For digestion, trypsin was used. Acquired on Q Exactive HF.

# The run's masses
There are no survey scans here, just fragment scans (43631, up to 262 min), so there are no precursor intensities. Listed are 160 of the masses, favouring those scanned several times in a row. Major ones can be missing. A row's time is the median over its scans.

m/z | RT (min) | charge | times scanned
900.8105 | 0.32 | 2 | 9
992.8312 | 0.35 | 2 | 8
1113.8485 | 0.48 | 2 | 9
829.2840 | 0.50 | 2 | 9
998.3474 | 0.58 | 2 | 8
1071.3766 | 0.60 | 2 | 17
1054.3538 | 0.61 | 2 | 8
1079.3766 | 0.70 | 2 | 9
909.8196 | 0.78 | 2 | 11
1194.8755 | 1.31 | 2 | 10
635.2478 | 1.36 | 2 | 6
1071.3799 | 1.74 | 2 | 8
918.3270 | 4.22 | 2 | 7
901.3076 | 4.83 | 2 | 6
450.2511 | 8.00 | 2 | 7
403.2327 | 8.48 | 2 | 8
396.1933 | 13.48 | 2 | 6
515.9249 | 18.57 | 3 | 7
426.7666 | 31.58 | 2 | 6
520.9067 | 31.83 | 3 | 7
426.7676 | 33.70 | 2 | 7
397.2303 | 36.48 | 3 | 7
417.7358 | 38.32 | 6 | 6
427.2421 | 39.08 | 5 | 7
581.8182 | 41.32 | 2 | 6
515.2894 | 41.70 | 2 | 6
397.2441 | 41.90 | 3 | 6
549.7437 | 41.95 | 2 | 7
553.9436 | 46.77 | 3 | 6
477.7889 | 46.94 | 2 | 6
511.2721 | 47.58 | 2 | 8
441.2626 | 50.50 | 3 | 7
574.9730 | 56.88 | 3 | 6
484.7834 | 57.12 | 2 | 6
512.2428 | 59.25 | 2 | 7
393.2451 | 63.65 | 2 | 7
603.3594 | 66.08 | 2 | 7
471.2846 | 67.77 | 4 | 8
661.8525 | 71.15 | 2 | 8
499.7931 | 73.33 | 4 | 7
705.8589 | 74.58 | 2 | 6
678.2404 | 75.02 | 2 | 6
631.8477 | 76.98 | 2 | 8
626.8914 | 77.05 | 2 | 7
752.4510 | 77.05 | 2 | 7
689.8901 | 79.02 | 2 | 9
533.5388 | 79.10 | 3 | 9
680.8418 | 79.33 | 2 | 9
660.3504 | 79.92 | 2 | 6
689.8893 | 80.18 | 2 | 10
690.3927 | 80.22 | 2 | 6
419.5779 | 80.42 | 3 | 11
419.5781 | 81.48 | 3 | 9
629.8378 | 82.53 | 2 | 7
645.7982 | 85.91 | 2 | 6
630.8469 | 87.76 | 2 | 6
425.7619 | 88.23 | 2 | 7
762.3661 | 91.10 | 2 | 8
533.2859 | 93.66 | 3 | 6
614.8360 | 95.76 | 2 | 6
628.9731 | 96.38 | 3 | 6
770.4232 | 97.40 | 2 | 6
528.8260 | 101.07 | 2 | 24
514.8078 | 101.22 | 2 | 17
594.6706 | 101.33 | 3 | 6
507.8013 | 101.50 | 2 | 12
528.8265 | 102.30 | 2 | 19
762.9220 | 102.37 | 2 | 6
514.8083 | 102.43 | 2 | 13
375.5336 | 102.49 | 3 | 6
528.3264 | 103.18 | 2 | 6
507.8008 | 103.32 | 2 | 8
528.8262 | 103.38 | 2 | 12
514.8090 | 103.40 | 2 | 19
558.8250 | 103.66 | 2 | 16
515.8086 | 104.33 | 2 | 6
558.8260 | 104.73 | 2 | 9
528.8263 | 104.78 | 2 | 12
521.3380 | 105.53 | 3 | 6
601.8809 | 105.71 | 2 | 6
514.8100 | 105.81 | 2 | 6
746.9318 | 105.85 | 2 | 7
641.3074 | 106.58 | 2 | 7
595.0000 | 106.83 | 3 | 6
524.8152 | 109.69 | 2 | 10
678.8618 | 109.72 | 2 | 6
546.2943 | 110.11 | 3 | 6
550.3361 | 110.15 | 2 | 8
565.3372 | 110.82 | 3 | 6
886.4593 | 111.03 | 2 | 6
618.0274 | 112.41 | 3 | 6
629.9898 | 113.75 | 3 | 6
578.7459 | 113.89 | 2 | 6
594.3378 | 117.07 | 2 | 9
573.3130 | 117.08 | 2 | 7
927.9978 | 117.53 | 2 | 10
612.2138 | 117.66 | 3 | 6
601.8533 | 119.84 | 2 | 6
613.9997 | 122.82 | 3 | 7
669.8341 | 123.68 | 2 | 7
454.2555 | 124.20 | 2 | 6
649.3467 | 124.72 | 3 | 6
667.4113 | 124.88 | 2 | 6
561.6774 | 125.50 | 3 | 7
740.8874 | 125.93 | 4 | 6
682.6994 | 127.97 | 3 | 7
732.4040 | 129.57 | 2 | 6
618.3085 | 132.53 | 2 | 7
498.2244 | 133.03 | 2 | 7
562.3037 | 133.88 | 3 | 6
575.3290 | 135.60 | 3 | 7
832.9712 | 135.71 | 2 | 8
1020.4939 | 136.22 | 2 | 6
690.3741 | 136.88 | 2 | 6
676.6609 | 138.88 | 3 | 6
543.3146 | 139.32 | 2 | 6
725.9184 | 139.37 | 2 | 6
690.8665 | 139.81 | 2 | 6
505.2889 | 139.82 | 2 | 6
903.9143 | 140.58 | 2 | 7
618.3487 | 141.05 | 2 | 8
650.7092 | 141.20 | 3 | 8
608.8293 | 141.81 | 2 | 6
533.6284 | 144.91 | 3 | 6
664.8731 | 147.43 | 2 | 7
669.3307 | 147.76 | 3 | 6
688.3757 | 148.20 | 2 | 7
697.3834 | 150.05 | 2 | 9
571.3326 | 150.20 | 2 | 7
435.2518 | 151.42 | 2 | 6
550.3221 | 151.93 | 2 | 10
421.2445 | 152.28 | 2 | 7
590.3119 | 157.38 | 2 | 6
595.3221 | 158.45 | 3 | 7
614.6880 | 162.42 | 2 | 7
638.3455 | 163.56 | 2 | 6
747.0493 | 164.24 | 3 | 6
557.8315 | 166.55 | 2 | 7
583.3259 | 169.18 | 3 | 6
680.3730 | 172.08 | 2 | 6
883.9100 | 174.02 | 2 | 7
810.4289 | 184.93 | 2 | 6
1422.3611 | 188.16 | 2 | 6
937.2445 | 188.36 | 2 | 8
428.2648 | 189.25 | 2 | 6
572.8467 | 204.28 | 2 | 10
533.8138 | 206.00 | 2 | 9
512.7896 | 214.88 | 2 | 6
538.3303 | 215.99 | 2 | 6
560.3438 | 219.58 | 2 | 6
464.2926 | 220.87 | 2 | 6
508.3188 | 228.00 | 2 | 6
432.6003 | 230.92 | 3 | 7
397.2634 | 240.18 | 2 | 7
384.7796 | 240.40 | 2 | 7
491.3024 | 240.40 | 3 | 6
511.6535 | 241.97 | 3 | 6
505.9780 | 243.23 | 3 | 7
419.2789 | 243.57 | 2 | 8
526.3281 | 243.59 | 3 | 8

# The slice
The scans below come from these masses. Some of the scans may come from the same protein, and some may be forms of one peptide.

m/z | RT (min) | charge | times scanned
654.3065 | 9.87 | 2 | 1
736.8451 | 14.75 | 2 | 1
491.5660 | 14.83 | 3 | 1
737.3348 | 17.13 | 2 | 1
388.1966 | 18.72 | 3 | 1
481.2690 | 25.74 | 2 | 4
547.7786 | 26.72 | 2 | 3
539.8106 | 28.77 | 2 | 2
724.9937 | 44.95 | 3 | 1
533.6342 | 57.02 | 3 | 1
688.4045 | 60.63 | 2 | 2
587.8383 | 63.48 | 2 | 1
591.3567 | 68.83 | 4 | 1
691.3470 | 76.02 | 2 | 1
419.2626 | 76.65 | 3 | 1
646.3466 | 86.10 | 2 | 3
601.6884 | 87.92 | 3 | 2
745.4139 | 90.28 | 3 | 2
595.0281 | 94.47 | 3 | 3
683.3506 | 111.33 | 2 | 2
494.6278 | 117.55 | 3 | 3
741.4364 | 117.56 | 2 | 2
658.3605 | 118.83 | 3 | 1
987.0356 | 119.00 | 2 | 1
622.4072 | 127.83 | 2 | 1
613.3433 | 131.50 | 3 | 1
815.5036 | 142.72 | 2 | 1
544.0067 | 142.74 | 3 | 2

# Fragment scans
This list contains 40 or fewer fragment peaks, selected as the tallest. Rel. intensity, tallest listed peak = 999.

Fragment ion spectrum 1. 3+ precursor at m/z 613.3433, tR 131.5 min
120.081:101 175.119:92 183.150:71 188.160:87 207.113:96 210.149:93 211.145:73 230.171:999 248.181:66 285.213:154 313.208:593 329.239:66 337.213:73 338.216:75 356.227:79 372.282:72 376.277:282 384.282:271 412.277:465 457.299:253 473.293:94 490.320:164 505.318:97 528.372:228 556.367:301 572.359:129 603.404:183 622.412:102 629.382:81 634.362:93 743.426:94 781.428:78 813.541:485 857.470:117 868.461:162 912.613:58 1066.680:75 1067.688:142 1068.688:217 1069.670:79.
Marked peaks:
  376.277 y_1 +K[+229.1629]
  505.318 y_2 +E
  634.362 y_3 +E
  781.428 y_4 +F
  868.461 y_5 +S
  329.239 b_1 +[+229.1629]-V
  473.293 b_3 +SG
  572.359 b_4 +V
  629.382 b_5 +G
  743.426 b_6 +N
  857.470 b_7 +N
  120.081 imm. F
  230.171 cleaved tag
Leading candidate: [+229.1629]-VSGVGNNISFEEK[+229.1629], 0.99

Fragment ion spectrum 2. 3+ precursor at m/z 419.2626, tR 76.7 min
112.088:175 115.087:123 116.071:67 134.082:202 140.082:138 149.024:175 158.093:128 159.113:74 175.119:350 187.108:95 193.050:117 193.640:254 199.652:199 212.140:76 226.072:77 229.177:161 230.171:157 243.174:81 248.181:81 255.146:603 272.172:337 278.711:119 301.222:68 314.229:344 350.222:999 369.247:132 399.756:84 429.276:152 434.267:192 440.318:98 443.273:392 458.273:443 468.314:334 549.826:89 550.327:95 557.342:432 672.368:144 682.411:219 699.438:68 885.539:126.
Marked peaks:
  175.119 y_1 +R
  272.172 y_2 +P
  458.273 y_4 +SV
  557.342 y_5 +V
  672.368 y_6 +D
  193.640 b_1++ +[+229.1629]-R
  243.174 b_2++ +V
  699.438 b_4 +VD
  350.222 b_4++
  399.756 b_5++ +V
  885.539 b_6 +S
  443.273 b_6++
  158.093 y_1-NH3
  255.146 y_2-NH3
  468.314 b_2-NH3
  682.411 b_4-NH3
  434.267 b_6-H2O++
  159.113 int. VS-CO
  187.108 int. VS
  112.088 imm. R-NH3
  230.171 cleaved tag
Leading candidate: [+229.1629]-RVVDVSVPR, 0.99

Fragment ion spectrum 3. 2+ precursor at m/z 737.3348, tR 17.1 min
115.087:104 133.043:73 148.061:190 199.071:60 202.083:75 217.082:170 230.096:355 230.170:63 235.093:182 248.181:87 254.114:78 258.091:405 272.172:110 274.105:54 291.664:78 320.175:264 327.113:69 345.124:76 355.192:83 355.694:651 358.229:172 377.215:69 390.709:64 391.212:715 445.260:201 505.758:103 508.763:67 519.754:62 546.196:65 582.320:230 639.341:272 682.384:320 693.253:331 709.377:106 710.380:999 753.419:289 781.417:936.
Marked peaks:
  148.061 y_1 +Q[+0.9840]
  235.093 y_2 +S
  693.253 y_7
  358.229 b_1 +[+229.1629]-Q
  445.260 b_2 +S
  582.320 b_3 +H
  639.341 b_4 +G
  710.380 b_5 +A
  781.417 b_6 +A
  391.212 b_6++
  519.754 b_8++ +PC[+57.0215]
  217.082 y_2-H2O
  274.105 y_3-H2O
  682.384 a_5
  753.419 a_6
  202.083 int. SGG
  230.096 int. PC[+57.0215]-CO
  258.091 int. PC[+57.0215]
  327.113 int. PC[+57.0215]S-H2O
  345.124 int. PC[+57.0215]S
  546.196 int. PC[+57.0215]SGGS
  133.043 imm. C(cam)
  230.170 cleaved tag
Leading candidate: [+229.1629]-QSHGAAPC[+57.0215]SGGSQ[+0.9840], 0.99

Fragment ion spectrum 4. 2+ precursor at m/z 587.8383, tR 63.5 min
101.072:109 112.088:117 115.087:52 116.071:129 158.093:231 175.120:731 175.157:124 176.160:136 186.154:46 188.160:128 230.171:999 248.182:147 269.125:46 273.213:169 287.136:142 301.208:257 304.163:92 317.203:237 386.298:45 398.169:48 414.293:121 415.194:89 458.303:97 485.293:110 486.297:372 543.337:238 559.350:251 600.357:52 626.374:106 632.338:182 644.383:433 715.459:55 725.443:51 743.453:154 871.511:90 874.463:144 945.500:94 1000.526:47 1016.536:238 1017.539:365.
Marked peaks:
  175.120 y_1 +R
  304.163 y_2 +E
  632.338 y_5 +TVQ
  874.463 y_7 +LE
  301.208 b_1 +[+229.1629]-A
  414.293 b_2 +L
  543.337 b_3 +E
  644.383 b_4 +T
  743.453 b_5 +V
  871.511 b_6 +Q
  158.093 y_1-NH3
  287.136 y_2-NH3
  415.194 y_3-NH3
  626.374 b_4-H2O
  725.443 b_5-H2O
  273.213 a_1
  386.298 a_2
  715.459 a_5
  101.072 imm. Q
  112.088 imm. R-NH3
  230.171 cleaved tag
Leading candidate: [+229.1629]-ALETVQER, 0.99

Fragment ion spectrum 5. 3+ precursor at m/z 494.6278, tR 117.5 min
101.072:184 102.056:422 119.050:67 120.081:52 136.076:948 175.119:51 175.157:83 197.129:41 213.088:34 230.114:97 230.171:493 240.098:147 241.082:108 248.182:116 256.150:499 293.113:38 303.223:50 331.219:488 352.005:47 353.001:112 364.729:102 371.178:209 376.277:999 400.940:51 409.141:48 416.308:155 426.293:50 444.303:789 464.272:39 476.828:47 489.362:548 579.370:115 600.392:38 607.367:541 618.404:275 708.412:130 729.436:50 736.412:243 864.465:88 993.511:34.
Marked peaks:
  376.277 y_1 +K[+229.1629]
  489.362 y_2 +L
  618.404 y_3 +E
  331.219 b_1 +[+229.1629]-T
  444.303 b_2 +I
  607.367 b_3 +Y
  736.412 b_4 +E
  864.465 b_5 +Q
  993.511 b_6 +E
  600.392 y_3-H2O
  729.436 y_4-NH3
  364.729 y_4-H2O++
  426.293 b_2-H2O
  303.223 a_1
  416.308 a_2
  579.370 a_3
  708.412 a_4
  293.113 int. YE
  101.072 imm. Q
  102.056 imm. E
  136.076 imm. Y
  230.171 cleaved tag
Leading candidate: [+229.1629]-TIYEQELK[+229.1629], 0.99

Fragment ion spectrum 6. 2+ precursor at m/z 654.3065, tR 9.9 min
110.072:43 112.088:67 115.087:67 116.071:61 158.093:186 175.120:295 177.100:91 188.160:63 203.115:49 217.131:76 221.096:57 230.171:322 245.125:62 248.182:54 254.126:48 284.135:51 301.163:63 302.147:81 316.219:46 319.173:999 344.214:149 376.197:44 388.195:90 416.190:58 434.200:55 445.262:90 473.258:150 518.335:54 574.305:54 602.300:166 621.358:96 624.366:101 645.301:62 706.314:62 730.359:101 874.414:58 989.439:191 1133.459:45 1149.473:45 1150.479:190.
Marked peaks:
  175.120 y_1 +R
  319.173 y_3 +GS
  434.200 y_4 +D
  706.314 y_7 +QSG
  344.214 b_1 +[+229.1629]-N
  473.258 b_2 +E
  602.300 b_3 +E
  730.359 b_4 +Q
  874.414 b_6 +SG
  989.439 b_7 +D
  158.093 y_1-NH3
  245.125 y_2-NH3
  301.163 y_3-H2O
  302.147 y_3-NH3
  416.190 y_4-H2O
  316.219 a_1
  445.262 a_2
  574.305 a_3
  645.301 precursor-H2O++
  112.088 imm. R-NH3
  230.171 cleaved tag
Leading candidate: [+229.1629]-NEEQSGDGSR, 0.99

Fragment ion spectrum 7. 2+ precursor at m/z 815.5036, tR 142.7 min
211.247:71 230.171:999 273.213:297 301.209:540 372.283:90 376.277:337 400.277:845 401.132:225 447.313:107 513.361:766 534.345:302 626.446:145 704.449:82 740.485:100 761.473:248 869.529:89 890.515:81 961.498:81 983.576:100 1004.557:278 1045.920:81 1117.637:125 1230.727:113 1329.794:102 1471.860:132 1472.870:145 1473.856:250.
Marked peaks:
  376.277 y_1 +K[+229.1629]
  447.313 y_2 +A
  534.345 y_3 +S
  704.449 y_5 +GL
  761.473 y_6 +G
  890.515 y_7 +E
  1004.557 y_8 +N
  1117.637 y_9 +L
  1230.727 y_10 +L
  1329.794 y_11 +V
  301.209 b_1 +[+229.1629]-A
  400.277 b_2 +V
  513.361 b_3 +L
  626.446 b_4 +L
  740.485 b_5 +N
  869.529 b_6 +E
  983.576 b_8 +GG
  273.213 a_1
  372.283 a_2
  230.171 cleaved tag
Leading candidate: [+229.1629]-AVLLNEGGLSAK[+229.1629], 0.99

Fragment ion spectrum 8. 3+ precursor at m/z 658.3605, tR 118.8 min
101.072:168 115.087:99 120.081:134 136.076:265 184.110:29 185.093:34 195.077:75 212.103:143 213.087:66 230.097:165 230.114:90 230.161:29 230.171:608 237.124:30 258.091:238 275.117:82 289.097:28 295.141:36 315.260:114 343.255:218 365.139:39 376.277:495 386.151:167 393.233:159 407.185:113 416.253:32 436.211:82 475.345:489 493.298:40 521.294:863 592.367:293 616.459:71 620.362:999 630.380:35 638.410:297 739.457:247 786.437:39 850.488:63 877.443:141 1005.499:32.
Marked peaks:
  376.277 y_1 +K[+229.1629]
  475.345 y_2 +V
  638.410 y_3 +Y
  739.457 y_4 +T
  393.233 b_1 +[+229.1629]-Y
  521.294 b_2 +Q
  620.362 b_3 +V
  877.443 b_5 +PC[+57.0215]
  1005.499 b_6 +Q
  850.488 y_5-NH3
  493.298 a_2
  592.367 a_3
  212.103 int. QT-H2O
  230.097 int. PC[+57.0215]-CO
  230.114 int. QT
  258.091 int. PC[+57.0215]
  289.097 int. C[+57.0215]Q
  386.151 int. PC[+57.0215]Q
  101.072 imm. Q
  136.076 imm. Y
  230.171 cleaved tag
Leading candidate: [+229.1629]-YQVPC[+57.0215]QTQTYVK[+229.1629], 0.99

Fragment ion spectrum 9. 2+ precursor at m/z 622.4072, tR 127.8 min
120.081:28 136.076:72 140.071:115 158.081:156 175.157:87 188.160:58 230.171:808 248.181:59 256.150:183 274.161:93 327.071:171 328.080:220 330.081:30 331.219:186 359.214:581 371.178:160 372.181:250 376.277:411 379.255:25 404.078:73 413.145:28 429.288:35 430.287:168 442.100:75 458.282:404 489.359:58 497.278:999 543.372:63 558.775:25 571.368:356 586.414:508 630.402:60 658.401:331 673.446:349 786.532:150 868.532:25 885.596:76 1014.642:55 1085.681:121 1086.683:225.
Marked peaks:
  376.277 y_1 +K[+229.1629]
  489.359 y_2 +L
  586.414 y_3 +P
  673.446 y_4 +S
  786.532 y_5 +L
  885.596 y_6 +V
  359.214 b_1 +[+229.1629]-E
  458.282 b_2 +V
  571.368 b_3 +L
  658.401 b_4 +S
  868.532 b_6 +PL
  331.219 a_1
  430.287 a_2
  543.372 a_3
  630.402 a_4
  230.171 cleaved tag
Leading candidate: [+229.1629]-EVLSPLK[+229.1629], 0.99

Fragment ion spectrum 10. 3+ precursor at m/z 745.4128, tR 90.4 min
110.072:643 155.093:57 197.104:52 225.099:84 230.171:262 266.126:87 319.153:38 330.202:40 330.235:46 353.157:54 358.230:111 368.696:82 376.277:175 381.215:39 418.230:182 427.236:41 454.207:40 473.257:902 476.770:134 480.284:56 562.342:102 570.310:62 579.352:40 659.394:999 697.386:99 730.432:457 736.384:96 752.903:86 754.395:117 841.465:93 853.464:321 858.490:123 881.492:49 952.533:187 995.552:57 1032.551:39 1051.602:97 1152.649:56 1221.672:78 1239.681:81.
Marked peaks:
  376.277 y_1 +K[+229.1629]
  562.342 y_3 +GE
  659.394 y_4 +P
  330.202 y_4++
  730.432 y_5 +A
  858.490 y_6 +Q
  995.552 y_7 +H
  881.492 y_15++
  358.230 b_1 +[+229.1629]-Q
  473.257 b_2 +D
  570.310 b_3 +P
  754.395 b_5 +PS
  853.464 b_6 +V
  952.533 b_7 +V
  1051.602 b_8 +V
  1152.649 b_9 +T
  1239.681 b_10 +S
  752.903 b_12++ +HQ
  841.465 y_6-NH3
  736.384 b_5-H2O
  1221.672 b_10-H2O
  330.235 a_1
  197.104 int. SH-CO
  225.099 int. SH
  266.126 int. HQ
  353.157 int. SHQ
  381.215 int. PPSV
  454.207 int. TSHQ
  480.284 int. PPSVV
  579.352 int. PPSVVV
  110.072 imm. H
  230.171 cleaved tag
Leading candidate: [+229.1629]-QDPPSVVVTSHQAPGEK[+229.1629], 0.99

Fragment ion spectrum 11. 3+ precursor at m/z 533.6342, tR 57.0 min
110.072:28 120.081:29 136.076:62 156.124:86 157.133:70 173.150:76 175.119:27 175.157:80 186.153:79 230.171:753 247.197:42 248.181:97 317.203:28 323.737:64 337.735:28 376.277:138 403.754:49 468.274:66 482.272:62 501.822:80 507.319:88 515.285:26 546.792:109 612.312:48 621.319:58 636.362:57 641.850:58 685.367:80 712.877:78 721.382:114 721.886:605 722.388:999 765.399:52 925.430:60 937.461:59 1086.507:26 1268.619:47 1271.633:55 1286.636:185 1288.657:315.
Marked peaks:
  376.277 y_1 +K[+229.1629]
  507.319 y_2 +M
  636.362 y_3 +E
  765.399 y_4 +E
  925.430 y_5 +C[+57.0215]
  641.850 y_6++ +K[+229.1629]
  317.203 b_1 +[+229.1629]-S
  337.735 b_2++ +K[+229.1629]
  482.272 b_4++ +C[+57.0215]E
  546.792 b_5++ +E
  612.312 b_6++ +M
  230.171 cleaved tag
Leading candidate: [+229.1629]-SK[+229.1629]C[+57.0215]EEMK[+229.1629], 0.90

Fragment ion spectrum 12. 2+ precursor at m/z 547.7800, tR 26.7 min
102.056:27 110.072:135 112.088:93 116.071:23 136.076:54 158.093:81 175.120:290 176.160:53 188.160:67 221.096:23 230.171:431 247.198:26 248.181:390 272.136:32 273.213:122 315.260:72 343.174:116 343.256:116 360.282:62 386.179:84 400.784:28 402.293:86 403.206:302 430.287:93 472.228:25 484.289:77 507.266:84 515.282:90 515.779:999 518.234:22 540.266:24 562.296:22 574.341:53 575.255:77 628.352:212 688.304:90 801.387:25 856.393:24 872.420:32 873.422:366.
Marked peaks:
  175.120 y_1 +R
  403.206 y_3 +NN
  518.234 y_4 +D
  343.256 b_1 +[+229.1629]-L
  430.287 b_2 +S
  158.093 y_1-NH3
  272.136 y_2-NH3
  386.179 y_3-NH3
  688.304 y_6-CH4SO
  628.352 b_4-CH4SO
  315.260 a_1
  402.293 a_2
  515.779 precursor-CH4SO++
  112.088 imm. R-NH3
  230.171 cleaved tag
Leading candidate: [+229.1629]-LSM[+15.9949]DNNR, 0.99

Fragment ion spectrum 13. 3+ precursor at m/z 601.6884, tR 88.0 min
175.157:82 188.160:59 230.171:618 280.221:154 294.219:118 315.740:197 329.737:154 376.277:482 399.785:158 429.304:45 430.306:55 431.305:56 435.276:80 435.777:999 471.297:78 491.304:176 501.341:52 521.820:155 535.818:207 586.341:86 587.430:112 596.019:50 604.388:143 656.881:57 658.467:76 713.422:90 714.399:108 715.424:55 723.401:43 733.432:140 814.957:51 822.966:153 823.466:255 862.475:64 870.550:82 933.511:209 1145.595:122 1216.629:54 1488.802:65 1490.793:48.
Marked peaks:
  376.277 y_1 +K[+229.1629]
  491.304 y_2 +D
  604.388 y_3 +L
  733.432 y_4 +E
  862.475 y_5 +E
  933.511 y_6 +A
  1145.595 y_8 +PD
  1216.629 y_9 +A
  587.430 b_1 +[+229.1629]-K[+229.1629]
  294.219 b_1++
  658.467 b_2 +A
  329.737 b_2++
  870.550 b_4 +PD
  435.777 b_4++
  471.297 b_5++ +A
  535.818 b_6++ +E
  656.881 b_8++ +EL
  714.399 b_9++ +D
  715.424 y_4-H2O
  596.019 precursor-NH3+++
  230.171 cleaved tag
Leading candidate: [+229.1629]-K[+229.1629]APDAEELDK[+229.1629], 0.99

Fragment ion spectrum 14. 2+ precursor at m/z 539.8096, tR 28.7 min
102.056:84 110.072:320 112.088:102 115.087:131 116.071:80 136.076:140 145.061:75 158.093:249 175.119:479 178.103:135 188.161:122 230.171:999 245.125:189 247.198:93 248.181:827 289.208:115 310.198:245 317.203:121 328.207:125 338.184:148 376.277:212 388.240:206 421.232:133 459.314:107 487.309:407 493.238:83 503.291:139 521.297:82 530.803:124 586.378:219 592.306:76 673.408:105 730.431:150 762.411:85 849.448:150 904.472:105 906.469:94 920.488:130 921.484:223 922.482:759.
Marked peaks:
  175.119 y_1 +R
  493.238 y_5
  592.306 y_6 +V
  762.411 y_8 +AV
  317.203 b_1 +[+229.1629]-S
  388.240 b_2 +A
  487.309 b_3 +V
  586.378 b_4 +V
  673.408 b_5 +S
  730.431 b_6 +G
  158.093 y_1-NH3
  245.125 y_2-NH3
  289.208 a_1
  459.314 a_3
  530.803 precursor-H2O++
  112.088 imm. R-NH3
  230.171 cleaved tag
Leading candidate: [+229.1629]-SAVVSGSSR, 0.99
Protein: Keratin, type II cytoskeletal 2 oral (Krt76, Q3UV17) (or a close relative), a common contaminant

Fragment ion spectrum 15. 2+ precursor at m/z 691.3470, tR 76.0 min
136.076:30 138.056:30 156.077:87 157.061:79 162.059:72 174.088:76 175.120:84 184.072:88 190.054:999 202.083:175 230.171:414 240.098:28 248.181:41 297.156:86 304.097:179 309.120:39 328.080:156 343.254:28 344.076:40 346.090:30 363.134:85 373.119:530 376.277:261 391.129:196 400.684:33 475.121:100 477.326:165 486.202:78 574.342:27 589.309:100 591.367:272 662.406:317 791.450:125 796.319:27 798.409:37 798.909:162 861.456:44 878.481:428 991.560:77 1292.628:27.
Marked peaks:
  376.277 y_1 +K[+229.1629]
  477.326 y_2 +T
  591.367 y_3 +N
  662.406 y_4 +A
  791.450 y_5 +E
  878.481 y_6 +S
  991.560 y_7 +L
  190.054 b_1 +[+42.0106]-M[+15.9949]
  304.097 b_2 +N
  391.129 b_3 +S
  574.342 y_3-NH3
  861.456 y_6-NH3
  240.098 b_2-CH4SO
  373.119 b_3-H2O
  486.202 b_4-H2O
  162.059 a_1
  363.134 a_3
  174.088 int. NS-CO
  184.072 int. NS-H2O
  202.083 int. NS
  230.171 cleaved tag
Leading candidate: [+42.0106]-M[+15.9949]NSLSEANTK[+229.1629], 0.99

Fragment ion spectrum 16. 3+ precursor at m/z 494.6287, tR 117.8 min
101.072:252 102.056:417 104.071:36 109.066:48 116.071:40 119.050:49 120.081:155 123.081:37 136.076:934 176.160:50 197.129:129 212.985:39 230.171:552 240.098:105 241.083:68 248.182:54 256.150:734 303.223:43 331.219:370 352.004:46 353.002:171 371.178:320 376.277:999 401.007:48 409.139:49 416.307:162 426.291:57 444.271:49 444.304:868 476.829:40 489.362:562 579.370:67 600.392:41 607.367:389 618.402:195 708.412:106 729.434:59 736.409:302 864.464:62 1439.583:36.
The same precursor as scan 5 and at about the same time. Recurring here: scan 5's b_1, b_2, b_3, b_4, b_5, y_1, y_2 and y_3.
Marked peaks:
  376.277 y_1 +K[+229.1629]
  489.362 y_2 +L
  618.402 y_3 +E
  331.219 b_1 +[+229.1629]-T
  444.304 b_2 +I
  607.367 b_3 +Y
  736.409 b_4 +E
  864.464 b_5 +Q
  600.392 y_3-H2O
  729.434 y_4-NH3
  426.291 b_2-H2O
  303.223 a_1
  416.307 a_2
  579.370 a_3
  708.412 a_4
  101.072 imm. Q
  102.056 imm. E
  136.076 imm. Y
  230.171 cleaved tag
Leading candidate: [+229.1629]-TIYEQELK[+229.1629], 0.99

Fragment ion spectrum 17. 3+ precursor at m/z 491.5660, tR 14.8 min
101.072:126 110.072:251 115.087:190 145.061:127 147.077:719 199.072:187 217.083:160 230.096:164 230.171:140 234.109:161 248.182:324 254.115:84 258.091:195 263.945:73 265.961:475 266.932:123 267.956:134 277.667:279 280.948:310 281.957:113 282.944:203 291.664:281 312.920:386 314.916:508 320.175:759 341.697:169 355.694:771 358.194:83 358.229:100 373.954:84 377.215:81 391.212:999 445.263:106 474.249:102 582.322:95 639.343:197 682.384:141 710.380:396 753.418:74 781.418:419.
Compared with scan 3, the neutral mass is about 0.98 Da lighter. Shared peaks include that scan's b_1, b_2, b_3, b_4, b_5, b_6 and b_6++. Moved by the same mass: scan 3's y_1 to 147.077, y_2 to 234.109.
Marked peaks:
  147.077 y_1 +Q
  234.109 y_2 +S
  358.229 b_1 +[+229.1629]-Q
  445.263 b_2 +S
  582.322 b_3 +H
  291.664 b_3++
  639.343 b_4 +G
  320.175 b_4++
  710.380 b_5 +A
  355.694 b_5++
  781.418 b_6 +A
  391.212 b_6++
  217.083 y_2-NH3
  682.384 a_5
  753.418 a_6
  145.061 int. SG
  230.096 int. PC[+57.0215]-CO
  258.091 int. PC[+57.0215]
  101.072 imm. Q
  110.072 imm. H
  230.171 cleaved tag
Leading candidate: [+229.1629]-QSHGAAPC[+57.0215]SGGSQ, 0.99

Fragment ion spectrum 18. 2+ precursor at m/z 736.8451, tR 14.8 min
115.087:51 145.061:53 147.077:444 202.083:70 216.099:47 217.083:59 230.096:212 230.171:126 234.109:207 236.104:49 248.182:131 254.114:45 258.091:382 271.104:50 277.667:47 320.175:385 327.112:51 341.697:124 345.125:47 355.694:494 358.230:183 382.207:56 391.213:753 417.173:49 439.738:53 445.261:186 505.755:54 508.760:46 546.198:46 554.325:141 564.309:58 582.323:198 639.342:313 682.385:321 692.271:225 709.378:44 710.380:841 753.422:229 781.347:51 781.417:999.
The same neutral mass as scan 17, in a different charge state and at about the same time. The peaks in common include scan 17's b_2, b_3, b_4, b_5, b_6, b_6++, y_1 and y_2.
Marked peaks:
  147.077 y_1 +Q
  234.109 y_2 +S
  692.271 y_7
  358.230 b_1 +[+229.1629]-Q
  445.261 b_2 +S
  582.323 b_3 +H
  639.342 b_4 +G
  710.380 b_5 +A
  781.417 b_6 +A
  391.213 b_6++
  439.738 b_7++ +P
  216.099 y_2-H2O
  217.083 y_2-NH3
  417.173 y_5-H2O
  564.309 b_3-H2O
  382.207 b_6-H2O++
  554.325 a_3
  682.385 a_5
  753.422 a_6
  145.061 int. SG
  202.083 int. SGG
  230.096 int. PC[+57.0215]-CO
  258.091 int. PC[+57.0215]
  327.112 int. PC[+57.0215]S-H2O
  345.125 int. PC[+57.0215]S
  546.198 int. PC[+57.0215]SGGS
  230.171 cleaved tag
Leading candidate: [+229.1629]-QSHGAAPC[+57.0215]SGGSQ, 0.99

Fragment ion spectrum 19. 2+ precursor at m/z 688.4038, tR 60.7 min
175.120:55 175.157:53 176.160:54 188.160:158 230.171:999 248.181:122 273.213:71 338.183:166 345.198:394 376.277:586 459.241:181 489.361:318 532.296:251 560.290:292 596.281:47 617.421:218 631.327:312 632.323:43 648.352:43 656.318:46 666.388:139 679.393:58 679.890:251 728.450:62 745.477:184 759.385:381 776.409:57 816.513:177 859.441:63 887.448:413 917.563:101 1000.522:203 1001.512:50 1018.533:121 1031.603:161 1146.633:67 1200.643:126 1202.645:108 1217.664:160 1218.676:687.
Marked peaks:
  376.277 y_1 +K[+229.1629]
  489.361 y_2 +I
  617.421 y_3 +Q
  745.477 y_4 +Q
  816.513 y_5 +A
  917.563 y_6 +T
  1031.603 y_7 +N
  345.198 b_1 +[+229.1629]-D
  459.241 b_2 +N
  560.290 b_3 +T
  631.327 b_4 +A
  759.385 b_5 +Q
  887.448 b_6 +Q
  1000.522 b_7 +I
  728.450 y_4-NH3
  532.296 a_3
  679.393 precursor-H2O++
  679.890 precursor-NH3++
  230.171 cleaved tag
Leading candidate: [+229.1629]-DNTAQQIK[+229.1629], 0.99

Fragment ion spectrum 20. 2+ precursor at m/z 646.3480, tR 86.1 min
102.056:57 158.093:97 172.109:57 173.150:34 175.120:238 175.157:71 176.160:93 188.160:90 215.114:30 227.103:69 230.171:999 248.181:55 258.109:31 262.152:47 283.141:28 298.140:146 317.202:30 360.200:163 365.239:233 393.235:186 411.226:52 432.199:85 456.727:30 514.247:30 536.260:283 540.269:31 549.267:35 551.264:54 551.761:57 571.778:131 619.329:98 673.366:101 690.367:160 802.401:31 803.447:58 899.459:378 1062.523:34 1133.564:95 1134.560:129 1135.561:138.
Marked peaks:
  175.120 y_1 +R
  360.200 y_3 +QG
  673.366 y_6 +ALE
  802.401 y_7 +E
  899.459 y_8 +P
  393.235 b_1 +[+229.1629]-Y
  619.329 b_3 +PE
  690.367 b_4 +A
  803.447 b_5 +L
  158.093 y_1-NH3
  215.114 y_2-NH3
  365.239 a_1
  298.140 int. PEA
  411.226 int. PEAL
  540.269 int. PEALE
  102.056 imm. E
  230.171 cleaved tag
Leading candidate: [+229.1629]-YPEALEQGR, 0.99

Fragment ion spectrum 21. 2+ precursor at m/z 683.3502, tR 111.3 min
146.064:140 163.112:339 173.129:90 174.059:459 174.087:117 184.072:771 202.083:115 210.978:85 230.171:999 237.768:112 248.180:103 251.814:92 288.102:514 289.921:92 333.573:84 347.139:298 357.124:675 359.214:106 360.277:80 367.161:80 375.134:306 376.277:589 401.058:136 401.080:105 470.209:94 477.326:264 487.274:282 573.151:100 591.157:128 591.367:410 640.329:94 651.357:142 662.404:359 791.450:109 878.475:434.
Compared with scan 15, the neutral mass is about 15.99 Da lighter. Recurring here: that scan's y_1, y_2, y_3, y_4, y_5 and y_6. Moved by the same mass: that scan's b_1 to 174.059, b_2 to 288.102, b_3 to 375.134.
Marked peaks:
  376.277 y_1 +K[+229.1629]
  477.326 y_2 +T
  591.367 y_3 +N
  662.404 y_4 +A
  791.450 y_5 +E
  878.475 y_6 +S
  174.059 b_1 +[+42.0106]-M
  288.102 b_2 +N
  375.134 b_3 +S
  357.124 b_3-H2O
  470.209 b_4-H2O
  146.064 a_1
  347.139 a_3
  174.087 int. NS-CO
  184.072 int. NS-H2O
  202.083 int. NS
  230.171 cleaved tag
Leading candidate: [+42.0106]-MNSLSEANTK[+229.1629], 0.99

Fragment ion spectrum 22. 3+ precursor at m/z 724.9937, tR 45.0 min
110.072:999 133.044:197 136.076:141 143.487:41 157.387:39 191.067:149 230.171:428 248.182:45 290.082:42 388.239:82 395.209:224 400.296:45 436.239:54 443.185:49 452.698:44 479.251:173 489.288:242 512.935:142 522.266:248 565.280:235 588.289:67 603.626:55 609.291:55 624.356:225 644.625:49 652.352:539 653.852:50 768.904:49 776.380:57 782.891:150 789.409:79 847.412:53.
Marked peaks:
  191.067 y_2 +GD
  388.239 b_2 +[+229.1629]-GT
  489.288 b_3 +T
  652.352 b_4 +Y
  789.409 b_5 +H
  395.209 b_5++
  653.852 b_7++ +C[+57.0215]K[+229.1629]
  782.891 b_9++ +EE
  847.412 b_10++ +E
  624.356 a_4
  290.082 int. EC[+57.0215]
  776.380 int. C[+57.0215]K[+229.1629]EE
  110.072 imm. H
  133.044 imm. C(cam)
  136.076 imm. Y
  230.171 cleaved tag
Leading candidate: [+229.1629]-GTTYHC[+57.0215]K[+229.1629]EEEC[+57.0215]EGD, 0.99

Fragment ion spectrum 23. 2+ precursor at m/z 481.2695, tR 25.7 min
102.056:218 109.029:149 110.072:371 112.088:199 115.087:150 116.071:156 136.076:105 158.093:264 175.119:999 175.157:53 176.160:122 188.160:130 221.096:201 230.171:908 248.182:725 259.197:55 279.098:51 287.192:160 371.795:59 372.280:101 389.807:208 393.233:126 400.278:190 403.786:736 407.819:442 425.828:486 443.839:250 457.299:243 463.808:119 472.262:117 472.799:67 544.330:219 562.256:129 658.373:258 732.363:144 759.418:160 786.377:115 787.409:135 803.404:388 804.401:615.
Marked peaks:
  175.119 y_1 +R
  562.256 y_5
  287.192 b_1 +[+229.1629]-G
  400.278 b_2 +L
  457.299 b_3 +G
  544.330 b_4 +S
  658.373 b_5 +N
  787.409 b_6 +E
  158.093 y_1-NH3
  259.197 a_1
  372.280 a_2
  759.418 a_6
  472.262 precursor-H2O++
  102.056 imm. E
  112.088 imm. R-NH3
  230.171 cleaved tag
Leading candidate: [+229.1629]-GLGSNER, 0.98

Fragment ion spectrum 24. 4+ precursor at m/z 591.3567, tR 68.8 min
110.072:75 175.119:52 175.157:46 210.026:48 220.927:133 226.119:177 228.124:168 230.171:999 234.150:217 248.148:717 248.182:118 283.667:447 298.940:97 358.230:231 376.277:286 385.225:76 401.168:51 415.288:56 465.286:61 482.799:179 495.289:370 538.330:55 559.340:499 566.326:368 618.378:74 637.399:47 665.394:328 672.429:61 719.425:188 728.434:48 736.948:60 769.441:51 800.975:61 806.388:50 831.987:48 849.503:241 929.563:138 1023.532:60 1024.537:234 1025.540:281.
Marked peaks:
  376.277 y_1 +K[+229.1629]
  618.378 y_3 +NQ
  719.425 y_4 +T
  929.563 y_6 +PI
  465.286 y_6++
  672.429 y_8++ +GK[+229.1629]
  736.948 y_9++ +E
  800.975 y_10++ +Q
  849.503 y_11++ +P
  358.230 b_1 +[+229.1629]-Q
  495.289 b_2 +H
  248.148 b_2++
  566.326 b_3 +A
  283.667 b_3++
  665.394 b_4 +V
  728.434 y_9-NH3++
  538.330 a_3
  637.399 a_4
  226.119 int. PQ
  415.288 int. GK[+229.1629]
  769.441 int. PQEGK[+229.1629]
  110.072 imm. H
  230.171 cleaved tag
Leading candidate: [+229.1629]-QHAVPQEGK[+229.1629]PITNQK[+229.1629], 0.99

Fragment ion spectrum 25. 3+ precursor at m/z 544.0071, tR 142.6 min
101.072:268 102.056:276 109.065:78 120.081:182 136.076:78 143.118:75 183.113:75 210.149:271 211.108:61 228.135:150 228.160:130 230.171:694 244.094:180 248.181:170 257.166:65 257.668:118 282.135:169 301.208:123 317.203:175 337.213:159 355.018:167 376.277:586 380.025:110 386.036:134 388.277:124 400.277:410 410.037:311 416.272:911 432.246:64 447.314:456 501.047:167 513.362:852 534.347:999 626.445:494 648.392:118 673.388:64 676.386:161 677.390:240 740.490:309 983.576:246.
The same neutral mass as scan 7, at another charge and at about the same time. Shared peaks include scan 7's b_2, b_3, b_4, b_5, b_8, y_1, y_2 and y_3.
Marked peaks:
  376.277 y_1 +K[+229.1629]
  447.314 y_2 +A
  534.347 y_3 +S
  301.208 b_1 +[+229.1629]-A
  400.277 b_2 +V
  513.362 b_3 +L
  626.445 b_4 +L
  740.490 b_5 +N
  983.576 b_8 +EGG
  228.135 int. LN
  244.094 int. NE
  102.056 imm. E
  230.171 cleaved tag
Leading candidate: [+229.1629]-AVLLNEGGLSAK[+229.1629], 0.99

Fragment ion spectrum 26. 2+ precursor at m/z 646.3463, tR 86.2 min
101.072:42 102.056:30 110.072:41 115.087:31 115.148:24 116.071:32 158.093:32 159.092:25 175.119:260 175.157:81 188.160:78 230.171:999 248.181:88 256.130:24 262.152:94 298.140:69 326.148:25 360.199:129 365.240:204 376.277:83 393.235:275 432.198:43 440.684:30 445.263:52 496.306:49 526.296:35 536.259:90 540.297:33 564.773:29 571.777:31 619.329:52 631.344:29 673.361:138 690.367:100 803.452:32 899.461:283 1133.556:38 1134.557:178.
The same precursor as scan 20 and at about the same time. Recurring here: that scan's b_1, b_3, b_4, b_5, y_1, y_3, y_6 and y_8.
Marked peaks:
  175.119 y_1 +R
  360.199 y_3 +QG
  673.361 y_6 +ALE
  899.461 y_8 +PE
  393.235 b_1 +[+229.1629]-Y
  619.329 b_3 +PE
  690.367 b_4 +A
  803.452 b_5 +L
  158.093 y_1-NH3
  365.240 a_1
  298.140 int. PEA
  101.072 imm. Q
  102.056 imm. E
  230.171 cleaved tag
Leading candidate: [+229.1629]-YPEALEQGR, 0.98

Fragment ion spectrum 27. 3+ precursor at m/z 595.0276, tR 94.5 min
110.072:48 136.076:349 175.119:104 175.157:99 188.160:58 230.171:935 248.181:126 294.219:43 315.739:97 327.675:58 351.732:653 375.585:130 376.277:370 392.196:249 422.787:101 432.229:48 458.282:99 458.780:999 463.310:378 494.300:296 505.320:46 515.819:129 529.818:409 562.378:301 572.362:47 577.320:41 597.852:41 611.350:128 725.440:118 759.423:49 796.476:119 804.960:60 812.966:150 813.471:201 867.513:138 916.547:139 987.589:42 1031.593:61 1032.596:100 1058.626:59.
Marked peaks:
  376.277 y_1 +K[+229.1629]
  463.310 y_2 +S
  562.378 y_3 +V
  725.440 y_4 +Y
  796.476 y_5 +A
  867.513 y_6 +A
  294.219 b_1++ +[+229.1629]-K[+229.1629]
  351.732 b_2++ +D
  916.547 b_4 +VD
  458.780 b_4++
  987.589 b_5 +A
  494.300 b_5++
  1058.626 b_6 +A
  529.818 b_6++
  611.350 b_7++ +Y
  136.076 imm. Y
  230.171 cleaved tag
Leading candidate: [+229.1629]-K[+229.1629]DVDAAYVSK[+229.1629], 0.99

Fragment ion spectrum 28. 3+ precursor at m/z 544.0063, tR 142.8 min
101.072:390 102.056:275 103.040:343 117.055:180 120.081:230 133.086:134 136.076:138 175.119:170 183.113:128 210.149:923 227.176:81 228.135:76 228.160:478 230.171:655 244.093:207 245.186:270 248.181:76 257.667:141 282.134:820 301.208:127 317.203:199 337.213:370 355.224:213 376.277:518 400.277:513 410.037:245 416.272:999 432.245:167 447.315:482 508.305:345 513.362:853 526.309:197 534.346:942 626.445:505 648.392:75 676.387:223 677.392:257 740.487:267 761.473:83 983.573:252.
The same precursor as scan 25 and at about the same time. Shared peaks include that scan's b_2, b_3, b_4, b_5, b_8, y_1, y_2 and y_3.
Marked peaks:
  376.277 y_1 +K[+229.1629]
  447.315 y_2 +A
  534.346 y_3 +S
  761.473 y_6 +GGL
  301.208 b_1 +[+229.1629]-A
  400.277 b_2 +V
  513.362 b_3 +L
  626.445 b_4 +L
  740.487 b_5 +N
  983.573 b_8 +EGG
  228.135 int. GGL
  244.093 int. EGG
  102.056 imm. E
  230.171 cleaved tag
Leading candidate: [+229.1629]-AVLLNEGGLSAK[+229.1629], 0.99

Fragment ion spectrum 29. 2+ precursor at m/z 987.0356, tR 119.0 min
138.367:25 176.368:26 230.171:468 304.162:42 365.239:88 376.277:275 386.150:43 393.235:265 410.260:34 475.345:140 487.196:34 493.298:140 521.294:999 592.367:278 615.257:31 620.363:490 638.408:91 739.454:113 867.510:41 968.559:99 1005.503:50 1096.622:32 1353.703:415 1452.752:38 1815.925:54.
The same neutral mass as scan 8, in a different charge state and at about the same time. Recurring here: scan 8's b_1, b_2, b_3, b_6, y_1, y_2, y_3 and y_4.
Marked peaks:
  376.277 y_1 +K[+229.1629]
  475.345 y_2 +V
  638.408 y_3 +Y
  739.454 y_4 +T
  867.510 y_5 +Q
  968.559 y_6 +T
  1096.622 y_7 +Q
  1353.703 y_9 +PC[+57.0215]
  1452.752 y_10 +V
  393.235 b_1 +[+229.1629]-Y
  521.294 b_2 +Q
  620.363 b_3 +V
  1005.503 b_6 +PC[+57.0215]Q
  365.239 a_1
  493.298 a_2
  592.367 a_3
  386.150 int. PC[+57.0215]Q
  487.196 int. PC[+57.0215]QT
  615.257 int. PC[+57.0215]QTQ
  230.171 cleaved tag
Leading candidate: [+229.1629]-YQVPC[+57.0215]QTQTYVK[+229.1629], 0.99

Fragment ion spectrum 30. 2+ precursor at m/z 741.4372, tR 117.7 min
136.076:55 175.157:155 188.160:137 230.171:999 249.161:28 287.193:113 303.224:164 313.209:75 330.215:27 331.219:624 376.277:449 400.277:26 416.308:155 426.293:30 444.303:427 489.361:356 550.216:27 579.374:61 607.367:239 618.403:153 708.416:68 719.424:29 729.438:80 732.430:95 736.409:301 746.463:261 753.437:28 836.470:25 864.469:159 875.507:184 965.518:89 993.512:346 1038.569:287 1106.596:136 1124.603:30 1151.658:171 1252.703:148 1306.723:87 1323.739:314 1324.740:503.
Same neutral mass as scan 5, in a different charge state and at about the same time. Recurring here: scan 5's b_2, b_3, b_4, b_5, b_6, y_1, y_2 and y_3.
Marked peaks:
  376.277 y_1 +K[+229.1629]
  489.361 y_2 +L
  618.403 y_3 +E
  746.463 y_4 +Q
  875.507 y_5 +E
  1038.569 y_6 +Y
  1151.658 y_7 +I
  331.219 b_1 +[+229.1629]-T
  444.303 b_2 +I
  607.367 b_3 +Y
  736.409 b_4 +E
  864.469 b_5 +Q
  993.512 b_6 +E
  1106.596 b_7 +L
  729.438 y_4-NH3
  426.293 b_2-H2O
  303.224 a_1
  416.308 a_2
  579.374 a_3
  708.416 a_4
  836.470 a_5
  965.518 a_6
  732.430 precursor-H2O++
  550.216 int. YEQE
  136.076 imm. Y
  230.171 cleaved tag
Leading candidate: [+229.1629]-TIYEQELK[+229.1629], 0.99

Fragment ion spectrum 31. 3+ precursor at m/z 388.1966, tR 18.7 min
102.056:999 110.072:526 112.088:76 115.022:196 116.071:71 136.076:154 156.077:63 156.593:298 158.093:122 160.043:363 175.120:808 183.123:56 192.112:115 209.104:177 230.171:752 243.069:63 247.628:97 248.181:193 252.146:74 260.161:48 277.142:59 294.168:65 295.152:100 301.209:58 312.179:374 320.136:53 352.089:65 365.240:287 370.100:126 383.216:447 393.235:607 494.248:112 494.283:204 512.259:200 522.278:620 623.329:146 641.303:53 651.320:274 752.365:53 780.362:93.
Marked peaks:
  175.120 y_1 +R
  312.179 y_2 +H
  156.593 y_2++
  383.216 y_3 +A
  192.112 y_3++
  512.259 y_4 +E
  641.303 y_5 +E
  393.235 b_1 +[+229.1629]-Y
  522.278 b_2 +E
  651.320 b_3 +E
  780.362 b_4 +E
  158.093 y_1-NH3
  294.168 y_2-H2O
  295.152 y_2-NH3
  494.248 y_4-H2O
  247.628 y_4-H2O++
  365.240 a_1
  494.283 a_2
  623.329 a_3
  752.365 a_4
  209.104 int. AH
  102.056 imm. E
  110.072 imm. H
  112.088 imm. R-NH3
  136.076 imm. Y
  230.171 cleaved tag
Leading candidate: [+229.1629]-YEEEAHR, 0.99

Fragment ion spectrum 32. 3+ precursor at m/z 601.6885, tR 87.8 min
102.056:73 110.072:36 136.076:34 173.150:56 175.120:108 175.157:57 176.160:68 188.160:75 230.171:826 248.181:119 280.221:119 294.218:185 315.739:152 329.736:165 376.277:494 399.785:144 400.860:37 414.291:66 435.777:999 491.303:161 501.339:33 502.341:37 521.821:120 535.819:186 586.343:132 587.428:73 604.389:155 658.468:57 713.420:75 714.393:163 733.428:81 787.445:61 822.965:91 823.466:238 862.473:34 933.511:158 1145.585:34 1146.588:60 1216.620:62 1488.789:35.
Same precursor as scan 13 and at about the same time. The peaks in common include that scan's y_1, y_2, y_3, y_4, y_5, y_6, y_8 and y_9.
Marked peaks:
  376.277 y_1 +K[+229.1629]
  491.303 y_2 +D
  604.389 y_3 +L
  733.428 y_4 +E
  862.473 y_5 +E
  933.511 y_6 +A
  1145.585 y_8 +PD
  1216.620 y_9 +A
  587.428 b_1 +[+229.1629]-K[+229.1629]
  294.218 b_1++
  658.468 b_2 +A
  329.736 b_2++
  435.777 b_4++ +PD
  535.819 b_6++ +AE
  714.393 b_9++ +ELD
  102.056 imm. E
  230.171 cleaved tag
Leading candidate: [+229.1629]-K[+229.1629]APDAEELDK[+229.1629], 0.99

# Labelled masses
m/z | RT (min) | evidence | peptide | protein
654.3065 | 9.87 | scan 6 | [+229.1629]-NEEQSGDGSR | -
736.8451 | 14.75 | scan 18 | [+229.1629]-QSHGAAPC[+57.0215]SGGSQ | -
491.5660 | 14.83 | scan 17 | [+229.1629]-QSHGAAPC[+57.0215]SGGSQ | -
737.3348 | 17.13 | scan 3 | [+229.1629]-QSHGAAPC[+57.0215]SGGSQ[+0.9840] | -
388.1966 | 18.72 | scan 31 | [+229.1629]-YEEEAHR | -
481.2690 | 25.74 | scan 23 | [+229.1629]-GLGSNER | -
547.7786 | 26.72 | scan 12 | [+229.1629]-LSM[+15.9949]DNNR | -
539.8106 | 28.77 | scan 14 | [+229.1629]-SAVVSGSSR | Krt76 (or a close relative), a contaminant
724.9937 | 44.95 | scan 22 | [+229.1629]-GTTYHC[+57.0215]K[+229.1629]EEEC[+57.0215]EGD | -
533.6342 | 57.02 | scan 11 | [+229.1629]-SK[+229.1629]C[+57.0215]EEMK[+229.1629] | -
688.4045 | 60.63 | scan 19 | [+229.1629]-DNTAQQIK[+229.1629] | -
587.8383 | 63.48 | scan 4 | [+229.1629]-ALETVQER | -
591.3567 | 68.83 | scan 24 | [+229.1629]-QHAVPQEGK[+229.1629]PITNQK[+229.1629] | -
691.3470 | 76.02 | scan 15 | [+42.0106]-M[+15.9949]NSLSEANTK[+229.1629] | -
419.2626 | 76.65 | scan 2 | [+229.1629]-RVVDVSVPR | -
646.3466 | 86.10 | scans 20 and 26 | [+229.1629]-YPEALEQGR | -
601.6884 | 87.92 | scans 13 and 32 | [+229.1629]-K[+229.1629]APDAEELDK[+229.1629] | -
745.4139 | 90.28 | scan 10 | [+229.1629]-QDPPSVVVTSHQAPGEK[+229.1629] | -
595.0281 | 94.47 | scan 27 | [+229.1629]-K[+229.1629]DVDAAYVSK[+229.1629] | -
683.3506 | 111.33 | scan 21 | [+42.0106]-MNSLSEANTK[+229.1629] | -
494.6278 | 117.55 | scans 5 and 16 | [+229.1629]-TIYEQELK[+229.1629] | -
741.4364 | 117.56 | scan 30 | [+229.1629]-TIYEQELK[+229.1629] | -
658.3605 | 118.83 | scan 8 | [+229.1629]-YQVPC[+57.0215]QTQTYVK[+229.1629] | -
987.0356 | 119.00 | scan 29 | [+229.1629]-YQVPC[+57.0215]QTQTYVK[+229.1629] | -
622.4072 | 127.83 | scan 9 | [+229.1629]-EVLSPLK[+229.1629] | -
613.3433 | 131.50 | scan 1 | [+229.1629]-VSGVGNNISFEEK[+229.1629] | -
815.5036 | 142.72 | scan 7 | [+229.1629]-AVLLNEGGLSAK[+229.1629] | -
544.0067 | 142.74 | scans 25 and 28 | [+229.1629]-AVLLNEGGLSAK[+229.1629] | -